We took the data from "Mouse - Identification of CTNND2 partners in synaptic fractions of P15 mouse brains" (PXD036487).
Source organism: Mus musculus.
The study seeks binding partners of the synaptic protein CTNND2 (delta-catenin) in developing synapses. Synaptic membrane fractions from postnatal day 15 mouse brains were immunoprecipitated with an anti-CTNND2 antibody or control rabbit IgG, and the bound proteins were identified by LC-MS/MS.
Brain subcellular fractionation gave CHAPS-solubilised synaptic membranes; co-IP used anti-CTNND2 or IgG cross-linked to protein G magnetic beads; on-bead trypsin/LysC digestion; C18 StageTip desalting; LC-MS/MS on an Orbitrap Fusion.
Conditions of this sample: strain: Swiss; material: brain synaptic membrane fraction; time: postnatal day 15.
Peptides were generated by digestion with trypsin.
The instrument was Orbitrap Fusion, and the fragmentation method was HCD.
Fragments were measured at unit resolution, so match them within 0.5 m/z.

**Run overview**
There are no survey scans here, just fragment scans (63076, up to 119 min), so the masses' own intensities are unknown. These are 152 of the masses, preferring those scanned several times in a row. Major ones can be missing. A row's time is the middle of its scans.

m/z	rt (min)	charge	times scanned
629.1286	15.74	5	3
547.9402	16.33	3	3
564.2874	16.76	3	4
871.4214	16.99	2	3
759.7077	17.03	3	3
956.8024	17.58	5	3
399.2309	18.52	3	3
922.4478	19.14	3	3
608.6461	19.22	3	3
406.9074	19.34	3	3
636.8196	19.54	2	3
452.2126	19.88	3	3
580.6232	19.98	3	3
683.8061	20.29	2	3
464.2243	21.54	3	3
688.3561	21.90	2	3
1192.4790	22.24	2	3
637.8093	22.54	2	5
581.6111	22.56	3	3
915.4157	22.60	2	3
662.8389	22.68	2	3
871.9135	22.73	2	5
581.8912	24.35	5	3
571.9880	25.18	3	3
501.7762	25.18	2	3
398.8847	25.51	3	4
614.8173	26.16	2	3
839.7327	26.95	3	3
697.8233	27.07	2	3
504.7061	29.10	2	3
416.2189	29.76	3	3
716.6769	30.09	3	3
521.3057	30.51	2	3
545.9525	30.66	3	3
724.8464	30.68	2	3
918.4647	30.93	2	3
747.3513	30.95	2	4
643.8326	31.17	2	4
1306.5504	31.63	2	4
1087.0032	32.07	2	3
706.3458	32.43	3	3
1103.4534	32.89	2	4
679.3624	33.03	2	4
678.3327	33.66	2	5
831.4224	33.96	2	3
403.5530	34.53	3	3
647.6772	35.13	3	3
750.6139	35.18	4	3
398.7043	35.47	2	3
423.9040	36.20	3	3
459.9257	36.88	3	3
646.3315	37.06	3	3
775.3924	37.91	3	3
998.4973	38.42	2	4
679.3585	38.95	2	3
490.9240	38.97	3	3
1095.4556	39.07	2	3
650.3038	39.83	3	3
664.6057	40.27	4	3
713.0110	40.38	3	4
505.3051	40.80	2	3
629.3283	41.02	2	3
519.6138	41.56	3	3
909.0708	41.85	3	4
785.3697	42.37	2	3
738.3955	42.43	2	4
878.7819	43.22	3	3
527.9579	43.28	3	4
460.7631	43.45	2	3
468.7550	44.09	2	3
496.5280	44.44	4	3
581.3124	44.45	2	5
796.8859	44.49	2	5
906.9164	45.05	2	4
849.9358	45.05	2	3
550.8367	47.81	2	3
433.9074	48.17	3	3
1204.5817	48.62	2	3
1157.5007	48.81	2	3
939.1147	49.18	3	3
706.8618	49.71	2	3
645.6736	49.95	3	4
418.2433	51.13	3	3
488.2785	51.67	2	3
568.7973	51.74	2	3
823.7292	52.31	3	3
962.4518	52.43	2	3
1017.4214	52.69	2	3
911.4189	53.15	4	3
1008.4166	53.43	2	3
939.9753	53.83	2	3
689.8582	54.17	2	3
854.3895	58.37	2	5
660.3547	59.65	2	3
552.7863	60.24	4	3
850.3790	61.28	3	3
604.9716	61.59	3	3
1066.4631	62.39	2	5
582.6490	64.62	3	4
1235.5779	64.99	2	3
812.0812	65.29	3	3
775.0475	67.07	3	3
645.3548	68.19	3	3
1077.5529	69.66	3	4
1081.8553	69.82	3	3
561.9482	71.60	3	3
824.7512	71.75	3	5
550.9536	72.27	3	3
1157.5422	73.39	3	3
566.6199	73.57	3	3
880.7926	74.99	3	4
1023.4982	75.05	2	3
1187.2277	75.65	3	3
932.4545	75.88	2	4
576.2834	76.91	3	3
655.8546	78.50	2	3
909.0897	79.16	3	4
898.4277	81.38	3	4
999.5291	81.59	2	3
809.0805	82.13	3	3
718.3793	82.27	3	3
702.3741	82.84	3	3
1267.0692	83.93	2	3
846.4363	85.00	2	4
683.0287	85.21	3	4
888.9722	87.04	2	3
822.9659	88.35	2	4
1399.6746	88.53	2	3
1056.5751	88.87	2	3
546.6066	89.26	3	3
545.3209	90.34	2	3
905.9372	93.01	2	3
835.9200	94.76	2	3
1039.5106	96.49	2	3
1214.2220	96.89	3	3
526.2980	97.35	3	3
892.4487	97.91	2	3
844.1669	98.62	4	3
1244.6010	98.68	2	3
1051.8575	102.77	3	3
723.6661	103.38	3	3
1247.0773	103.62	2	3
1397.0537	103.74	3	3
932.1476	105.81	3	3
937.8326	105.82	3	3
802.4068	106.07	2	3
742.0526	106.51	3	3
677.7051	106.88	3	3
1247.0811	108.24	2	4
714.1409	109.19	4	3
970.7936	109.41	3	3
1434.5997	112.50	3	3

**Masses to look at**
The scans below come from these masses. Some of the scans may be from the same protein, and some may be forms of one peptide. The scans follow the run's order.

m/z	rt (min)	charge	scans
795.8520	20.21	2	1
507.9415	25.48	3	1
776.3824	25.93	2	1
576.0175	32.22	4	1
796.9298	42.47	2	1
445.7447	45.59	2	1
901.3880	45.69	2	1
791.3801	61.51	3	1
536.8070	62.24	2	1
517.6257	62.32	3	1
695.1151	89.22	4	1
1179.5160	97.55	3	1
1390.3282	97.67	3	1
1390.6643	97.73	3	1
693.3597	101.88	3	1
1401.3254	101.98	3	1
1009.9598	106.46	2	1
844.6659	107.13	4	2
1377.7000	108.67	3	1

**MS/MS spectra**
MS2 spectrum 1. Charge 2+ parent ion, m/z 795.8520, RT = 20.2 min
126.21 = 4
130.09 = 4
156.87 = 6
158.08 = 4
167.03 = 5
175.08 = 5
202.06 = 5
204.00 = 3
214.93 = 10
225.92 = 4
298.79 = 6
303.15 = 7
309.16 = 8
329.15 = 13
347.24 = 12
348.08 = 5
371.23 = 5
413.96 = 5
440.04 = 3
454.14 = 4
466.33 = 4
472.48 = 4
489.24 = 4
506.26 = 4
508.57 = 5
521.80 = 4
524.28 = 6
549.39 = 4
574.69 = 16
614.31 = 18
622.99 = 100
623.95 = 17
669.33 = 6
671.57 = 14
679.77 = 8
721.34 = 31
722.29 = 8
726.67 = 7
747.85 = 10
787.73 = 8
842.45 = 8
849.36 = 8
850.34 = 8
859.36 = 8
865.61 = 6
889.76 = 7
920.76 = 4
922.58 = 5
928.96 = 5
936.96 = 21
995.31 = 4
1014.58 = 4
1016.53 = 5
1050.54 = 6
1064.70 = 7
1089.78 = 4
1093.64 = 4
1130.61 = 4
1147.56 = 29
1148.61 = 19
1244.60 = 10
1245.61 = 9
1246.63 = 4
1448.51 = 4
Ranked matches:
- ECNPPNSQPASYQR 99%
Assigned peaks: 175.08 y1+; 214.93 b2-H2O+; 303.15 y2+; 329.15 b3-H2O+; 347.24 b3+; 466.33 y3+; 524.28 b5-NH3+; 574.69 y10++; 622.99 y11++; 679.77 y12++; 721.34 y6+; 722.29 y6+ M+1; 849.36 y7+; 1050.54 y9+; 1130.61 y10-NH3+; 1147.56 y10+; 1148.61 y10+ M+1; 1244.60 y11+; 1245.61 y11+ M+1

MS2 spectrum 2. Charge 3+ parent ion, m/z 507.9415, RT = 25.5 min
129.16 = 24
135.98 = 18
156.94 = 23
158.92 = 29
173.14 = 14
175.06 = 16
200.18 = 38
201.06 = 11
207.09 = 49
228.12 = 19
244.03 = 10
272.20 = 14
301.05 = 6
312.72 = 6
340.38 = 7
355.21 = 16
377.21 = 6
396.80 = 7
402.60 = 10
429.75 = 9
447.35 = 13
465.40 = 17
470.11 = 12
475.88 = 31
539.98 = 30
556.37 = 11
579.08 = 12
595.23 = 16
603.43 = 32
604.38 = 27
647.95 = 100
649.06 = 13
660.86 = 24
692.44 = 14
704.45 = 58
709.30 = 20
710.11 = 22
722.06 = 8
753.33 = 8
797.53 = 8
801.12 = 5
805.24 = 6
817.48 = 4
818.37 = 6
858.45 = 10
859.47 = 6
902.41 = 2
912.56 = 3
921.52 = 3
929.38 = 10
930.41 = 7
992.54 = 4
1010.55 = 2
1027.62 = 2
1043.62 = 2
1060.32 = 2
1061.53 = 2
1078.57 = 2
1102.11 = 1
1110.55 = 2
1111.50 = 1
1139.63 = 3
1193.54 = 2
Ranked matches:
- NLSEQGALPPRPSR 99%
Assigned peaks: 156.94 y1-H2O+; 175.06 y1+; 200.18 a2+; 228.12 b2+; 244.03 y2-H2O+; 355.21 y6++; 447.35 y8++; 470.11 y13+++; 475.88 y9++; 539.98 y10++; 595.23 y5-NH3+ or y11-H2O++; 647.95 y12++; 704.45 y13++; 709.30 y6+; 1078.57 y10+

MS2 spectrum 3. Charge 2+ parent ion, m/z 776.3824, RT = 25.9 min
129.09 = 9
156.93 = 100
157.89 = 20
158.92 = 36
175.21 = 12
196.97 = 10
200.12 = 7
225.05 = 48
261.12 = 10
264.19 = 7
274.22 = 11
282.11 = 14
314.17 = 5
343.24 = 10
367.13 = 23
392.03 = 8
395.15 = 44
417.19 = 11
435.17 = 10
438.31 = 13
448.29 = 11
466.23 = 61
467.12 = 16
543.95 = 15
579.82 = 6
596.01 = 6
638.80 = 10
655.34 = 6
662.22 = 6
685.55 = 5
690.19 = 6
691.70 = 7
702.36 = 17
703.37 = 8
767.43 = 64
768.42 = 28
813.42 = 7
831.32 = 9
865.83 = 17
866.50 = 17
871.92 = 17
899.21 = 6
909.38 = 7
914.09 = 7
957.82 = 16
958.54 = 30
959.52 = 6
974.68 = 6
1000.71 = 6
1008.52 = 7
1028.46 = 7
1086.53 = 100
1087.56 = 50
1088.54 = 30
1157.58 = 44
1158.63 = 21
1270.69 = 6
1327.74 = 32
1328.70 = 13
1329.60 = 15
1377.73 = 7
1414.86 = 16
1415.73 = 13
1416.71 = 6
Ranked matches:
- HSGIAPGTEPMPTTR 99%
Assigned peaks: 175.21 y1+; 196.97 a2+; 225.05 b2+; 264.19 b3-H2O+; 282.11 b3+; 367.13 a4+; 395.15 b4+; 438.31 a5+; 448.29 b5-H2O+; 466.23 b5+; 467.12 b5+ M+1; 543.95 y10++; 638.80 b13++; 655.34 y13-H2O++; 702.36 y6+; 767.43 precursor-H2O++; 813.42 y7-H2O+; 831.32 y7+; 1086.53 y10+; 1087.56 y10+ M+1; 1157.58 y11+; 1158.63 y11+ M+1; 1270.69 y12+; 1327.74 y13+; 1328.70 y13+ M+1; 1377.73 b14+; 1414.86 y14+; 1415.73 y14+ M+1

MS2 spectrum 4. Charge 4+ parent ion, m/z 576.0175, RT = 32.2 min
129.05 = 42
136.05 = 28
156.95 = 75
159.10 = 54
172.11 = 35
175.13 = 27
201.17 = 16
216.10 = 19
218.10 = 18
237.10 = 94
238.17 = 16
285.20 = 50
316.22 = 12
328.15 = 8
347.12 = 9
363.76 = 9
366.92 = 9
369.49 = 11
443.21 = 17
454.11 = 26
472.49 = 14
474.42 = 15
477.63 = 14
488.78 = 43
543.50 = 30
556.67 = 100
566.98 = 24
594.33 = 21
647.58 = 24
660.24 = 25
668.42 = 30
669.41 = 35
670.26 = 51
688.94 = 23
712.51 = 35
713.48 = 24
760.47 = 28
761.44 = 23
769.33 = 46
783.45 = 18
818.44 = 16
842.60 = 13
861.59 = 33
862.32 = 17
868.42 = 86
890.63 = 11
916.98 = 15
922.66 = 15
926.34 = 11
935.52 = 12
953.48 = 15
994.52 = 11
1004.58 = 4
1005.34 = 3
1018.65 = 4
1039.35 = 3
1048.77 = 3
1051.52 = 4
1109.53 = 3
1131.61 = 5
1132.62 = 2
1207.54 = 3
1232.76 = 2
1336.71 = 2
Ranked matches:
- TYWESNGSTGSHSITLHMHR 99%
Assigned peaks: 136.05 immonium Y; 156.95 y2++ or y1-H2O+; 159.10 immonium W; 175.13 y1+; 237.10 a2+; 347.12 y5++; 443.21 y3+; 488.78 y13+++; 688.94 y12++ or b13-H2O++; 861.59 y16++ or b16++; 916.98 y17-H2O++; 926.34 y17++; 994.52 y8+; 1131.61 y9+; 1132.62 y9+ M+1

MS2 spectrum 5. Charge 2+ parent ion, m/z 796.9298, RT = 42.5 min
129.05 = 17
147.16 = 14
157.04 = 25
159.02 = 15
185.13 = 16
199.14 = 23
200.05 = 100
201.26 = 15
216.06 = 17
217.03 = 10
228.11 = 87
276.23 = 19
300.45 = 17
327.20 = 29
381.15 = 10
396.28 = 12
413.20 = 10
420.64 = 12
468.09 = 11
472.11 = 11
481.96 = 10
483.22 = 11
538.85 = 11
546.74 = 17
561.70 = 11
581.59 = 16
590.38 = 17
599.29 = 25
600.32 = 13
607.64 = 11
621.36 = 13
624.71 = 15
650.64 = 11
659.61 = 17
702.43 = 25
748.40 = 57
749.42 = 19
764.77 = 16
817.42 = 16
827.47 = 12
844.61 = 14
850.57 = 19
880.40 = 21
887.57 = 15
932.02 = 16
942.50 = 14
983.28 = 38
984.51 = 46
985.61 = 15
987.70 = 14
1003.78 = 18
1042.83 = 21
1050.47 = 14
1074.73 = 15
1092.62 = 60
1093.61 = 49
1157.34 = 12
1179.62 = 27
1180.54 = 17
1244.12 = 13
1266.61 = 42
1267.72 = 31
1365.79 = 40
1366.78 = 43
Ranked matches:
- NIVSSPEVISKYEK 90%
Assigned peaks: 129.05 y1-H2O+; 147.16 y1+; 200.05 a2+; 228.11 b2+; 276.23 y2+; 327.20 b3+; 396.28 b4-H2O+; 483.22 b5-H2O+; 546.74 y9++; 590.38 y10++; 1092.62 y9+; 1093.61 y9+ M+1; 1179.62 y10+; 1180.54 y10+ M+1; 1266.61 y11+; 1267.72 y11+ M+1; 1365.79 y12+

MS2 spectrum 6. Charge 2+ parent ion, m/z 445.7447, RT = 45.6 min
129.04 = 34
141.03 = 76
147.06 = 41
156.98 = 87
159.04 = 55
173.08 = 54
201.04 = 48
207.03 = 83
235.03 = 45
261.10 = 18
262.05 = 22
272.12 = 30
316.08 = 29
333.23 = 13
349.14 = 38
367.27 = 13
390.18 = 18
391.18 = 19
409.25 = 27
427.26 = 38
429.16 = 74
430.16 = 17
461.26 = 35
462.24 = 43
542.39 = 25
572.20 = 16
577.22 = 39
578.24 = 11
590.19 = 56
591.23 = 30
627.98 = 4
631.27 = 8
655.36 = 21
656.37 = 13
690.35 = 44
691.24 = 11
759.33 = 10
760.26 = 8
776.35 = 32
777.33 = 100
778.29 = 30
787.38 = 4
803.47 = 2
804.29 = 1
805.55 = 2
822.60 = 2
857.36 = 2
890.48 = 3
Ranked matches:
- LSIDLSDK 99%
Assigned peaks: 129.04 y1-H2O+; 147.06 y1+; 173.08 a2+; 201.04 b2+; 262.05 y2+; 349.14 y3+; 429.16 b4+; 430.16 b4+ M+1; 462.24 y4+; 542.39 b5+; 577.22 y5+; 578.24 y5+ M+1; 690.35 y6+; 691.24 y6+ M+1; 759.33 y7-H2O+; 777.33 y7+; 778.29 y7+ M+1

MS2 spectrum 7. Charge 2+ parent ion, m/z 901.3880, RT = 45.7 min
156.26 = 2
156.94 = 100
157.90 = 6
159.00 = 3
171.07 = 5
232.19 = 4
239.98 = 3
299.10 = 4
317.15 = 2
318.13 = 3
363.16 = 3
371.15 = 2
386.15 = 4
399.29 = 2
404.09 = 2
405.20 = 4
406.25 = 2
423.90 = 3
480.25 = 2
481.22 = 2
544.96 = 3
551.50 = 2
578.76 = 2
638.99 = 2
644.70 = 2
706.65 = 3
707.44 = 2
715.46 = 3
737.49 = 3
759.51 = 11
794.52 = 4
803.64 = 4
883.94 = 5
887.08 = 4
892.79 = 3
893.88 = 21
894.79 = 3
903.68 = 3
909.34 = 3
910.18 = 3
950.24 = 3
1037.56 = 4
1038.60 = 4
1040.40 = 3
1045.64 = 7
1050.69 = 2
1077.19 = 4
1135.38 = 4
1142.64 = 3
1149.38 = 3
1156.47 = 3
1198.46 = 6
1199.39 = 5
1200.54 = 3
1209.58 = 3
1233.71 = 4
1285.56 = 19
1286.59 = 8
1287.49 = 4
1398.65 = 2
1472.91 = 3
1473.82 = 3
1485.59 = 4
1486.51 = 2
Ranked matches:
- STQSLSGCEDSGSSLMGR 99%
Assigned peaks: 156.94 y1-H2O+; 171.07 b2-H2O+; 232.19 y2+; 299.10 b3-H2O+; 317.15 b3+; 363.16 y3+; 386.15 b4-H2O+; 404.09 b4+; 794.52 y8+; 909.34 y9+; 1038.60 y10+; 1135.38 b12-NH3+; 1198.46 y12+; 1199.39 y12+ M+1; 1285.56 y13+; 1286.59 y13+ M+1; 1398.65 y14+; 1485.59 y15+; 1486.51 y15+ M+1

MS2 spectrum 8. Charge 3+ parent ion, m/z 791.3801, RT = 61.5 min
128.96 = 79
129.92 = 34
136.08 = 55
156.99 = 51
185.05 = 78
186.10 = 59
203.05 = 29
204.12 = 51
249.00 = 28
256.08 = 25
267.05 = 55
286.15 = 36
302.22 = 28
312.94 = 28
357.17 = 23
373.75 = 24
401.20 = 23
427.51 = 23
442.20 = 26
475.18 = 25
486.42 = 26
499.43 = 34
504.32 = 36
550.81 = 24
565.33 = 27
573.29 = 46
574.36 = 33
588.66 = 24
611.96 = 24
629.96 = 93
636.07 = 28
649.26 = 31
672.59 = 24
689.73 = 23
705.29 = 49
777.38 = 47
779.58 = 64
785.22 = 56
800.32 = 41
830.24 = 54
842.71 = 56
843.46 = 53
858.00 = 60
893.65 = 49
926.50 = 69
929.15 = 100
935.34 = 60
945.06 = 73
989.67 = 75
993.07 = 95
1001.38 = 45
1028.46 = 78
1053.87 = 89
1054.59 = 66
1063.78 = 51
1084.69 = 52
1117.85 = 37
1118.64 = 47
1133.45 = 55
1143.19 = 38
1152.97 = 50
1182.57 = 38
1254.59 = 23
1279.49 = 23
Ranked matches:
- HEQNFADRFLPDDEAAQALGK 99%
Assigned peaks: 204.12 y2+; 249.00 b2-H2O+; 267.05 b2+; 573.29 b9++ or y16+++; 629.96 b10++; 858.00 b14++; 893.65 b15++; 929.15 b16++; 989.67 y18++; 993.07 b17++; 1028.46 b18++; 1053.87 y19++; 1117.85 y20++

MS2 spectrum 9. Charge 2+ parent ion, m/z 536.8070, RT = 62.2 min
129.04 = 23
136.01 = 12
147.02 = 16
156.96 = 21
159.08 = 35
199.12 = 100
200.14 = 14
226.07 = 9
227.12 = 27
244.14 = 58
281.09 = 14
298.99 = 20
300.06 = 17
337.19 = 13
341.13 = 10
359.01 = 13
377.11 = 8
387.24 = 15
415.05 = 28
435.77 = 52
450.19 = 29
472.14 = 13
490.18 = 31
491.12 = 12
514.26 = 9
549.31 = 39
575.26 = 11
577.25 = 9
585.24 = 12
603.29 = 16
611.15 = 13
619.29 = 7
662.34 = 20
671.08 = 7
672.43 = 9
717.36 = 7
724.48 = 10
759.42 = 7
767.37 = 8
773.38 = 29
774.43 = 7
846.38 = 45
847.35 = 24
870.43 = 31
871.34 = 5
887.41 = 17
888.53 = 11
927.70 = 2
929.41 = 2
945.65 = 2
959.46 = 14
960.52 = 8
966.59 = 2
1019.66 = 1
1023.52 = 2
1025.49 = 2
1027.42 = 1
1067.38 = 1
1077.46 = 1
Ranked matches:
- ILSCGELIPK 90%
Assigned peaks: 129.04 y1-H2O+; 147.02 y1+; 199.12 a2+; 226.07 y2-H2O+; 227.12 b2+; 244.14 y2+; 575.26 a6+; 585.24 b6-H2O+; 603.29 b6+; 759.42 y7+; 846.38 y8+; 847.35 y8+ M+1; 959.46 y9+; 960.52 y9+ M+1

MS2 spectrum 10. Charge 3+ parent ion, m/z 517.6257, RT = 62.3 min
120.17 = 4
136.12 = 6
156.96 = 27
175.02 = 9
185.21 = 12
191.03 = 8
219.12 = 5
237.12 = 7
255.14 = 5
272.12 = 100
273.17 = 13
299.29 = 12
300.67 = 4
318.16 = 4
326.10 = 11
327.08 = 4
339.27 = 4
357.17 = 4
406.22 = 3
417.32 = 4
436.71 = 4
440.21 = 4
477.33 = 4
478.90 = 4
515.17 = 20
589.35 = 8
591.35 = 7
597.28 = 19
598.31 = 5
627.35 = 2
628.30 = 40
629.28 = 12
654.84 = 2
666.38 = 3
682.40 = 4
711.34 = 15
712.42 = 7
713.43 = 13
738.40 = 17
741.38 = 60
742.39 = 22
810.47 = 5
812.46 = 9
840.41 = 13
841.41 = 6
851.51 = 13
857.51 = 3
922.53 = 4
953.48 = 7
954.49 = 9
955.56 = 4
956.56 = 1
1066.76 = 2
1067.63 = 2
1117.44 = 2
Ranked matches:
- TRAADLLVNPLDPR 99%
Assigned peaks: 175.02 y1+; 255.14 y2-NH3+; 272.12 y2+; 299.29 y5++; 406.22 y7++; 515.17 b5+; 597.28 y5+; 598.31 y5+ M+1; 628.30 b6+; 629.28 b6+ M+1; 711.34 y6+; 712.42 y6+ M+1; 713.43 a7+; 741.38 b7+; 742.39 b7+ M+1; 810.47 y7+; 812.46 a8+; 840.41 b8+; 841.41 b8+ M+1; 954.49 b9+; 955.56 b9+ M+1

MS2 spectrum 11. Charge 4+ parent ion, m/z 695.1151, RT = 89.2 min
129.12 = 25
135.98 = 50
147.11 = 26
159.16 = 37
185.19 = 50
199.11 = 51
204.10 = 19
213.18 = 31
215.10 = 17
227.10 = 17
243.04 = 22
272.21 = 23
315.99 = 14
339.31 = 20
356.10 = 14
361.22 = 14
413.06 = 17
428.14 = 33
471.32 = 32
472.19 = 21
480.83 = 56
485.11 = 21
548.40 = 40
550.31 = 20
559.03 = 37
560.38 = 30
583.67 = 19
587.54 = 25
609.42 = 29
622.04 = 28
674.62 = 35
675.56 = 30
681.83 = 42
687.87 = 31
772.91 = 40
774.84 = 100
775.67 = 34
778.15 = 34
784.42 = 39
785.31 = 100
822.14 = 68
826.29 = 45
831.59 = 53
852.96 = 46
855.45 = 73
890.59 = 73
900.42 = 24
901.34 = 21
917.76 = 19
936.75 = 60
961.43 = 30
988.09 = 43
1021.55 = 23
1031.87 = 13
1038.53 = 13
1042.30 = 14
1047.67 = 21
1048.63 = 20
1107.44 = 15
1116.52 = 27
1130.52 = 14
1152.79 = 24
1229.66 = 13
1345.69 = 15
Ranked matches:
- GGSERETTGIQIWSEVFLINKLDGK 90%
Assigned peaks: 129.12 y1-H2O+; 147.11 y1+; 159.16 immonium W; 204.10 y2+; 559.03 b11++; 560.38 y5+; 674.62 y6+; 681.83 y12++; 687.87 y18+++; 774.84 y13++; 831.59 y14++; 900.42 y8+; 1047.67 y9+; 1116.52 b11+; 1229.66 b12+; 1345.69 y12-NH3+

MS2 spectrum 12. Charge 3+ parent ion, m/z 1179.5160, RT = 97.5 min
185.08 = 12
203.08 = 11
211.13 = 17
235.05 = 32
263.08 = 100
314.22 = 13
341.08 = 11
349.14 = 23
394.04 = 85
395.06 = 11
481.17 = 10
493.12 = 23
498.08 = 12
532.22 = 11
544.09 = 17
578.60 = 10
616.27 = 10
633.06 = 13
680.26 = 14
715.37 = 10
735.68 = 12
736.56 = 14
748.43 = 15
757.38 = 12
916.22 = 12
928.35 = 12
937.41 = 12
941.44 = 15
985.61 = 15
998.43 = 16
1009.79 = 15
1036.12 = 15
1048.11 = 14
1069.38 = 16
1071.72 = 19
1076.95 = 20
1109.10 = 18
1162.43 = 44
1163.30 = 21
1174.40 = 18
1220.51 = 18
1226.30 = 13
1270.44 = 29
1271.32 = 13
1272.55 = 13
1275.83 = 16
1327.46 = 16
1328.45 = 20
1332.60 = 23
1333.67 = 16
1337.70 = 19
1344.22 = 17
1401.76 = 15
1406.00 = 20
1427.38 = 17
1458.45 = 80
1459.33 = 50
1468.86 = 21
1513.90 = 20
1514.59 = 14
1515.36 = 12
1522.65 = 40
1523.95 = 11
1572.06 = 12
Ranked matches:
- DFMVQGGDFSEGN(+0.98)GRGGESIYGGFFEDESFAVK 55%
Assigned peaks: 235.05 a2+; 263.08 b2+; 394.04 b3+; 395.06 b3+ M+1; 493.12 b4+; 680.26 y6+; 748.43 y13++; 941.44 y17++; 1048.11 y19++; 1076.95 y20++; 1162.43 y22++; 1270.44 b12+; 1271.32 b12+ M+1; 1332.60 y12+; 1333.67 y12+ M+1; 1344.22 y25++; 1401.76 y26++; 1458.45 y28++; 1522.65 y29++; 1572.06 y30++

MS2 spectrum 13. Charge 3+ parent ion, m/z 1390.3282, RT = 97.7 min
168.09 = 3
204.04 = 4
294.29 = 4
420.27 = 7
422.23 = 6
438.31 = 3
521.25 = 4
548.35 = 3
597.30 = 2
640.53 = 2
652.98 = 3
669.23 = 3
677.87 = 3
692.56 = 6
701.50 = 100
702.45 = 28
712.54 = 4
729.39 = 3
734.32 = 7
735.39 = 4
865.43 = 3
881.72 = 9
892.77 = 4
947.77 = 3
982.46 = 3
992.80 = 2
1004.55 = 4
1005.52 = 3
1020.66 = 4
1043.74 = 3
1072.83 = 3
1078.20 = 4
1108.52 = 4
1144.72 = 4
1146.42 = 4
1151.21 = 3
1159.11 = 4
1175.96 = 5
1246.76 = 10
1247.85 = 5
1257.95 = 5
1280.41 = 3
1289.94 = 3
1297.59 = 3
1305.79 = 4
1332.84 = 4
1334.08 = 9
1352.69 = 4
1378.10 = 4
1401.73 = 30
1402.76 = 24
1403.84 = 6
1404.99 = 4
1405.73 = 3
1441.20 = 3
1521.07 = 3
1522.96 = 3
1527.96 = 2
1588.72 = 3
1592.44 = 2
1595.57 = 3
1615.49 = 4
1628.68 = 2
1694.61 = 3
Ranked matches:
- VRILDDYEEISAGDEGEFQQSNNGVPPVQVFWQSTGR isolated at M+2 75%
- VRILDDYEEISAGDEGEFQQSNN(+0.98)GVPPVQVFWQSTGR isolated at M+1 10%
The extra dalton could be deamidation or an isotope peak.
Assigned peaks (top candidate): 420.27 y4+; 438.31 b7++; 548.35 y5+; 597.30 b5+; 652.98 y11++; 701.50 y12++; 712.54 b6+; 734.32 y6+; 735.39 y6+ M+1; 881.72 y7+ or b16++; 1004.55 b8+; 1005.52 b8+ M+1; 1108.52 y9+; 1246.76 b10+; 1247.85 b10+ M+1; 1334.08 b24++; 1401.73 y12+; 1402.76 y12+ M+1

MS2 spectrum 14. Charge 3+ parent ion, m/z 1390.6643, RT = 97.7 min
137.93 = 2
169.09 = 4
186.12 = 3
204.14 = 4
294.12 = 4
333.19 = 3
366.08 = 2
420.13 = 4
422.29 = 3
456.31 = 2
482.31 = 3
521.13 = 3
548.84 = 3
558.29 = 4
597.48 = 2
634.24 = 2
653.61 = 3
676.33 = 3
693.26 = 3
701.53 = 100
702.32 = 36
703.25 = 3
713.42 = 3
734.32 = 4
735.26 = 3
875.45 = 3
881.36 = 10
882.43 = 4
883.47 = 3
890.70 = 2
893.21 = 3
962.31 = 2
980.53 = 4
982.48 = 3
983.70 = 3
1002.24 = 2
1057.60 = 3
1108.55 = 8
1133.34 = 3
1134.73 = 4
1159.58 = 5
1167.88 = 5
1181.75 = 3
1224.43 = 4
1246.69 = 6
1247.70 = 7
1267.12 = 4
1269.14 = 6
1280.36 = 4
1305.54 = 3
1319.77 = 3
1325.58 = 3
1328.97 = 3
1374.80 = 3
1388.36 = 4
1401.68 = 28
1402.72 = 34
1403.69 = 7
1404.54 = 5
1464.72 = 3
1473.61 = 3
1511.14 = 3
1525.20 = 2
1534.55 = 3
Ranked matches:
- VRILDDYEEISAGDEGEFQQSNNGVPPVQVFWQSTGR isolated at M+3 85%
Assigned peaks: 333.19 y3+; 420.13 y4+; 482.31 b4+; 597.48 b5+; 701.53 y12++; 734.32 y6+; 875.45 b7+; 881.36 y7+; 882.43 y7+ M+1; 980.53 y8+; 1108.55 y9+; 1246.69 b10+; 1401.68 y12+

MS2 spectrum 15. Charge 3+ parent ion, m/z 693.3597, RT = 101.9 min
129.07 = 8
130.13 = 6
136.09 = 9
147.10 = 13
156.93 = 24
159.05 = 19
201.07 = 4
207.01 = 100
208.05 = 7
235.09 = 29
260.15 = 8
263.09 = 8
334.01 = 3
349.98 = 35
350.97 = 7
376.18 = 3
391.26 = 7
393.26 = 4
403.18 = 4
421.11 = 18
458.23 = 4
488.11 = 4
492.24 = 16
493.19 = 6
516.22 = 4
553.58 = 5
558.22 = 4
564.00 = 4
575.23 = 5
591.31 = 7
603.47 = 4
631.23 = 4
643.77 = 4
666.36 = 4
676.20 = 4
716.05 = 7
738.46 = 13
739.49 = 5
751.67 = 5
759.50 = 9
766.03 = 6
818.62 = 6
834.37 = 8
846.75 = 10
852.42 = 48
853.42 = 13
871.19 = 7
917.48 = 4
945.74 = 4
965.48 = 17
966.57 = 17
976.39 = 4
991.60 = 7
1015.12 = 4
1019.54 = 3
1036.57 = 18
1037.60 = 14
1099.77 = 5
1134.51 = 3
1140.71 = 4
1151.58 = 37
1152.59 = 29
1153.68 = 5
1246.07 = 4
Ranked matches: unidentified

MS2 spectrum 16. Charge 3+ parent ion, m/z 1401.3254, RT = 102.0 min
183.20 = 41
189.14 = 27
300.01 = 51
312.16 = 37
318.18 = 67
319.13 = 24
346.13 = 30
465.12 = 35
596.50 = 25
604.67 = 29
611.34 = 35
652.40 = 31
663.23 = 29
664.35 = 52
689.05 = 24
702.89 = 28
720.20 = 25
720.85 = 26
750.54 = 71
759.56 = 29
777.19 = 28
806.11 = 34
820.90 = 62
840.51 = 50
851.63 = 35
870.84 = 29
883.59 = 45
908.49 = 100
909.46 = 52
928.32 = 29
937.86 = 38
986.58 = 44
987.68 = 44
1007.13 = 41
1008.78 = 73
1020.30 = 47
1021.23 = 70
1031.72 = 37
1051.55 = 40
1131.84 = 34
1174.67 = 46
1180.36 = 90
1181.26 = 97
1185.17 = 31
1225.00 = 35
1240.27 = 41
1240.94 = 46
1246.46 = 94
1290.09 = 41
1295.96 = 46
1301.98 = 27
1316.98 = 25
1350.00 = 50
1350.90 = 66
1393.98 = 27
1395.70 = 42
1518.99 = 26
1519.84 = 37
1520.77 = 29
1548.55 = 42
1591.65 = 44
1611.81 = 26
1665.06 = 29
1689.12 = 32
Ranked matches:
- TSEFPTPLFSGPLEPVACGSVISEGSPLTEQEESSPSHDR isolated at M+1 90%
Assigned peaks: 189.14 b2+; 318.18 b3+; 465.12 b4+; 611.34 y5+; 663.23 b6+; 986.58 y18++; 1180.36 y34+++; 1246.46 y36+++; 1295.96 b26++; 1350.00 y26++; 1518.99 y29++; 1591.65 y31++; 1611.81 y14+; 1665.06 y32++

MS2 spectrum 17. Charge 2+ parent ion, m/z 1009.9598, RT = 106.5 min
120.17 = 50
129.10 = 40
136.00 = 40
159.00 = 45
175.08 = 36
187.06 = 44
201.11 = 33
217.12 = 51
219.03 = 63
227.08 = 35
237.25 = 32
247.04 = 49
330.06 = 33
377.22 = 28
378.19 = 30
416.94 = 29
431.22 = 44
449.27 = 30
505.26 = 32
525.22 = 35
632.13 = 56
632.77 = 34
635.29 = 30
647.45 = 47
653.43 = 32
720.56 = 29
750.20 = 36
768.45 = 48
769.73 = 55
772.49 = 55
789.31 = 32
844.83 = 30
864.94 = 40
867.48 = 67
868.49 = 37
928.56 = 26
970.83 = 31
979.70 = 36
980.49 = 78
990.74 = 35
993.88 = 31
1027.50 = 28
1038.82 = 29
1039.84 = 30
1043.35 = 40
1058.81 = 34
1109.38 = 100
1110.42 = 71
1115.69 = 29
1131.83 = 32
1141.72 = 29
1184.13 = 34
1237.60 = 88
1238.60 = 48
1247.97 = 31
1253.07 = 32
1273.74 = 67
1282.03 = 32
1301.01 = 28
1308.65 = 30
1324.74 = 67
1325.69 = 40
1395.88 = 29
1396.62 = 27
Ranked matches:
- VFFDDASQEIVDEFAMR 99%
Assigned peaks: 120.17 immonium F; 175.08 y1+; 219.03 a2+; 247.04 b2+; 377.22 y3+; 653.43 y5+; 768.45 y6+; 867.48 y7+; 868.49 y7+ M+1; 980.49 y8+; 1109.38 y9+; 1110.42 y9+ M+1; 1237.60 y10+; 1238.60 y10+ M+1; 1324.74 y11+; 1325.69 y11+ M+1; 1395.88 y12+

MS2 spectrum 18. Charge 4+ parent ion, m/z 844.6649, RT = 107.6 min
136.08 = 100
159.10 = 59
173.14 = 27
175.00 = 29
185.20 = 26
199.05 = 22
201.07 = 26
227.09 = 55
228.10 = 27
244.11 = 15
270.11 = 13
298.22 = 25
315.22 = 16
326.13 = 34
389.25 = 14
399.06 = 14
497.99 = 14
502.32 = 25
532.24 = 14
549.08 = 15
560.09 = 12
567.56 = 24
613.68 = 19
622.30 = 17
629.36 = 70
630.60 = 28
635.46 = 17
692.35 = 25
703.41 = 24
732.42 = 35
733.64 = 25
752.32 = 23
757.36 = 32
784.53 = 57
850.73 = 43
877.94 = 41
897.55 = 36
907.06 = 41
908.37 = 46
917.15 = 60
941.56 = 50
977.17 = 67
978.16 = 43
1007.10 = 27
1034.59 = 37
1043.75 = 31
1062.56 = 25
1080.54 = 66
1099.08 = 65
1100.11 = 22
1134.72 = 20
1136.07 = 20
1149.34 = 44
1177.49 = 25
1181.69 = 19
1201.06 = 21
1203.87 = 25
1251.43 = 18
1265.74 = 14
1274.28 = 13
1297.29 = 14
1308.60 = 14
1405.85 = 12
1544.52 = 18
Ranked matches:
- VSSEEEKTEHLLMWLSAPEVYANCPMLLR 99%
Assigned peaks: 136.08 immonium Y; 159.10 immonium W; 175.00 y1+; 201.07 y3++; 270.11 y2-H2O+; 315.22 y5++; 532.24 b5+ or y4+; 567.56 b14+++; 629.36 y5+; 635.46 b11++; 703.41 y12++; 732.42 y6+; 757.36 b13++; 850.73 b14++; 907.06 b15++; 941.56 b16-H2O++; 977.17 b17-H2O++; 1034.59 b18++; 1080.54 y9+; 1099.08 b19++; 1265.74 b22++; 1308.60 y11+; 1544.52 b27++

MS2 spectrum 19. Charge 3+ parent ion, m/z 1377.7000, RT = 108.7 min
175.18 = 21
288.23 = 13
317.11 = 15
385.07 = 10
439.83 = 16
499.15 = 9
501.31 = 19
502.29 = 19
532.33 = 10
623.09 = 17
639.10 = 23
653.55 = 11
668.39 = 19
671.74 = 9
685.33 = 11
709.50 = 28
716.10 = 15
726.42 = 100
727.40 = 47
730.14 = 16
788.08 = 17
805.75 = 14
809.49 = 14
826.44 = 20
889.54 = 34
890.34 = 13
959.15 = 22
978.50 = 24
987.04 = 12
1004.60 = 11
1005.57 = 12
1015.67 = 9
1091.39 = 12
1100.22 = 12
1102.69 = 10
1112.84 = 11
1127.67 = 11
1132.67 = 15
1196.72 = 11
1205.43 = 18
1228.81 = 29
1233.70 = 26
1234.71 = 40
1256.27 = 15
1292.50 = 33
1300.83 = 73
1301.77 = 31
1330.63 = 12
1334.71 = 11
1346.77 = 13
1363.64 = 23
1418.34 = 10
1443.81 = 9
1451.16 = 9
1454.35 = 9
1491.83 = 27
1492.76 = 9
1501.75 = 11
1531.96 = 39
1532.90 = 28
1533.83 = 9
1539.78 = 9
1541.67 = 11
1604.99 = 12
Ranked matches:
- NSDLSPELLHQALLPLTSDNGPLTLEETQDYPQGGVLR 90%
Assigned peaks: 175.18 y1+; 288.23 y2+; 317.11 b3+; 501.31 y5+; 653.55 b12++; 709.50 y7-NH3+; 726.42 y7+; 727.40 y7+ M+1; 889.54 y8+; 987.04 y18++; 1004.60 y9+; 1132.67 y10+; 1233.70 y11+; 1234.71 b11+; 1300.83 y24++; 1491.83 y13+; 1492.76 y13+ M+1; 1531.96 b14+; 1532.90 b14+ M+1; 1604.99 y14+

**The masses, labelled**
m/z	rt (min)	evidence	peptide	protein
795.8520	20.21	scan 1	ECNPPNSQPASYQR	Ppig
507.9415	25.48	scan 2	NLSEQGALPPRPSR	Cul9
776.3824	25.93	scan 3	HSGIAPGTEPMPTTR	Cul9
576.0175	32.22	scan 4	TYWESNGSTGSHSITLHMHR	Cul9
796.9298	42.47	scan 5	NIVSSPEVISKYEK	Cul9
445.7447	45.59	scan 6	LSIDLSDK	Unc13c
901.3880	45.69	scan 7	STQSLSGCEDSGSSLMGR	Unc13c
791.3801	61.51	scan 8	HEQNFADRFLPDDEAAQALGK	Cul9
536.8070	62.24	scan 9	ILSCGELIPK	Ppig
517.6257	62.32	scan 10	TRAADLLVNPLDPR	Srpk2
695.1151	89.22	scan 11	GGSERETTGIQIWSEVFLINKLDGK	Atl1
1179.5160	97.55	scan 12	DFMVQGGDFSEGN(+0.98)GRGGESIYGGFFEDESFAVK (uncertain)	Ppig, if the peptide is right
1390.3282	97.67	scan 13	VRILDDYEEISAGDEGEFQQSNNGVPPVQVFWQSTGR isolated at M+2 (uncertain)	Cul9
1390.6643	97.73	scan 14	VRILDDYEEISAGDEGEFQQSNNGVPPVQVFWQSTGR isolated at M+3	Cul9
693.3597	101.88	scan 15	unlabelled	-
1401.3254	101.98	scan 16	TSEFPTPLFSGPLEPVACGSVISEGSPLTEQEESSPSHDR isolated at M+1	Srpk2
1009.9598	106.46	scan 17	VFFDDASQEIVDEFAMR	Unc13c
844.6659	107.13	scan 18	VSSEEEKTEHLLMWLSAPEVYANCPMLLR	Cul9
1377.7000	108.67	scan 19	NSDLSPELLHQALLPLTSDNGPLTLEETQDYPQGGVLR	Cul9

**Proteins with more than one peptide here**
- Scans 1 and 9: 2 peptides of Peptidyl-prolyl cis-trans isomerase G (Ppig, A2AR02). These scans cover residues 171-180 and 307-320 of its 752 residues. Scan 12 may belong here too.
- Scans 2, 3, 4, 5, 8, 13, 14, 18 and 19: 8 peptides of Cullin-9 (Cul9, Q80TT8). These scans cover residues 53-81, 322-335, 390-426, 902-916, 1194-1213, 1351-1371, 1799-1836 and 2135-2148 of its 2530 residues.
- Scans 6, 7 and 17: 3 peptides of Protein unc-13 homolog C (Unc13c, Q8K0T7). These scans cover residues 779-786, 811-828 and 1392-1408 of its 2210 residues.
- Scans 10 and 16: 2 peptides of SRSF protein kinase 2 (Srpk2, O54781). These scans cover residues 443-482 and 499-512 of its 681 residues.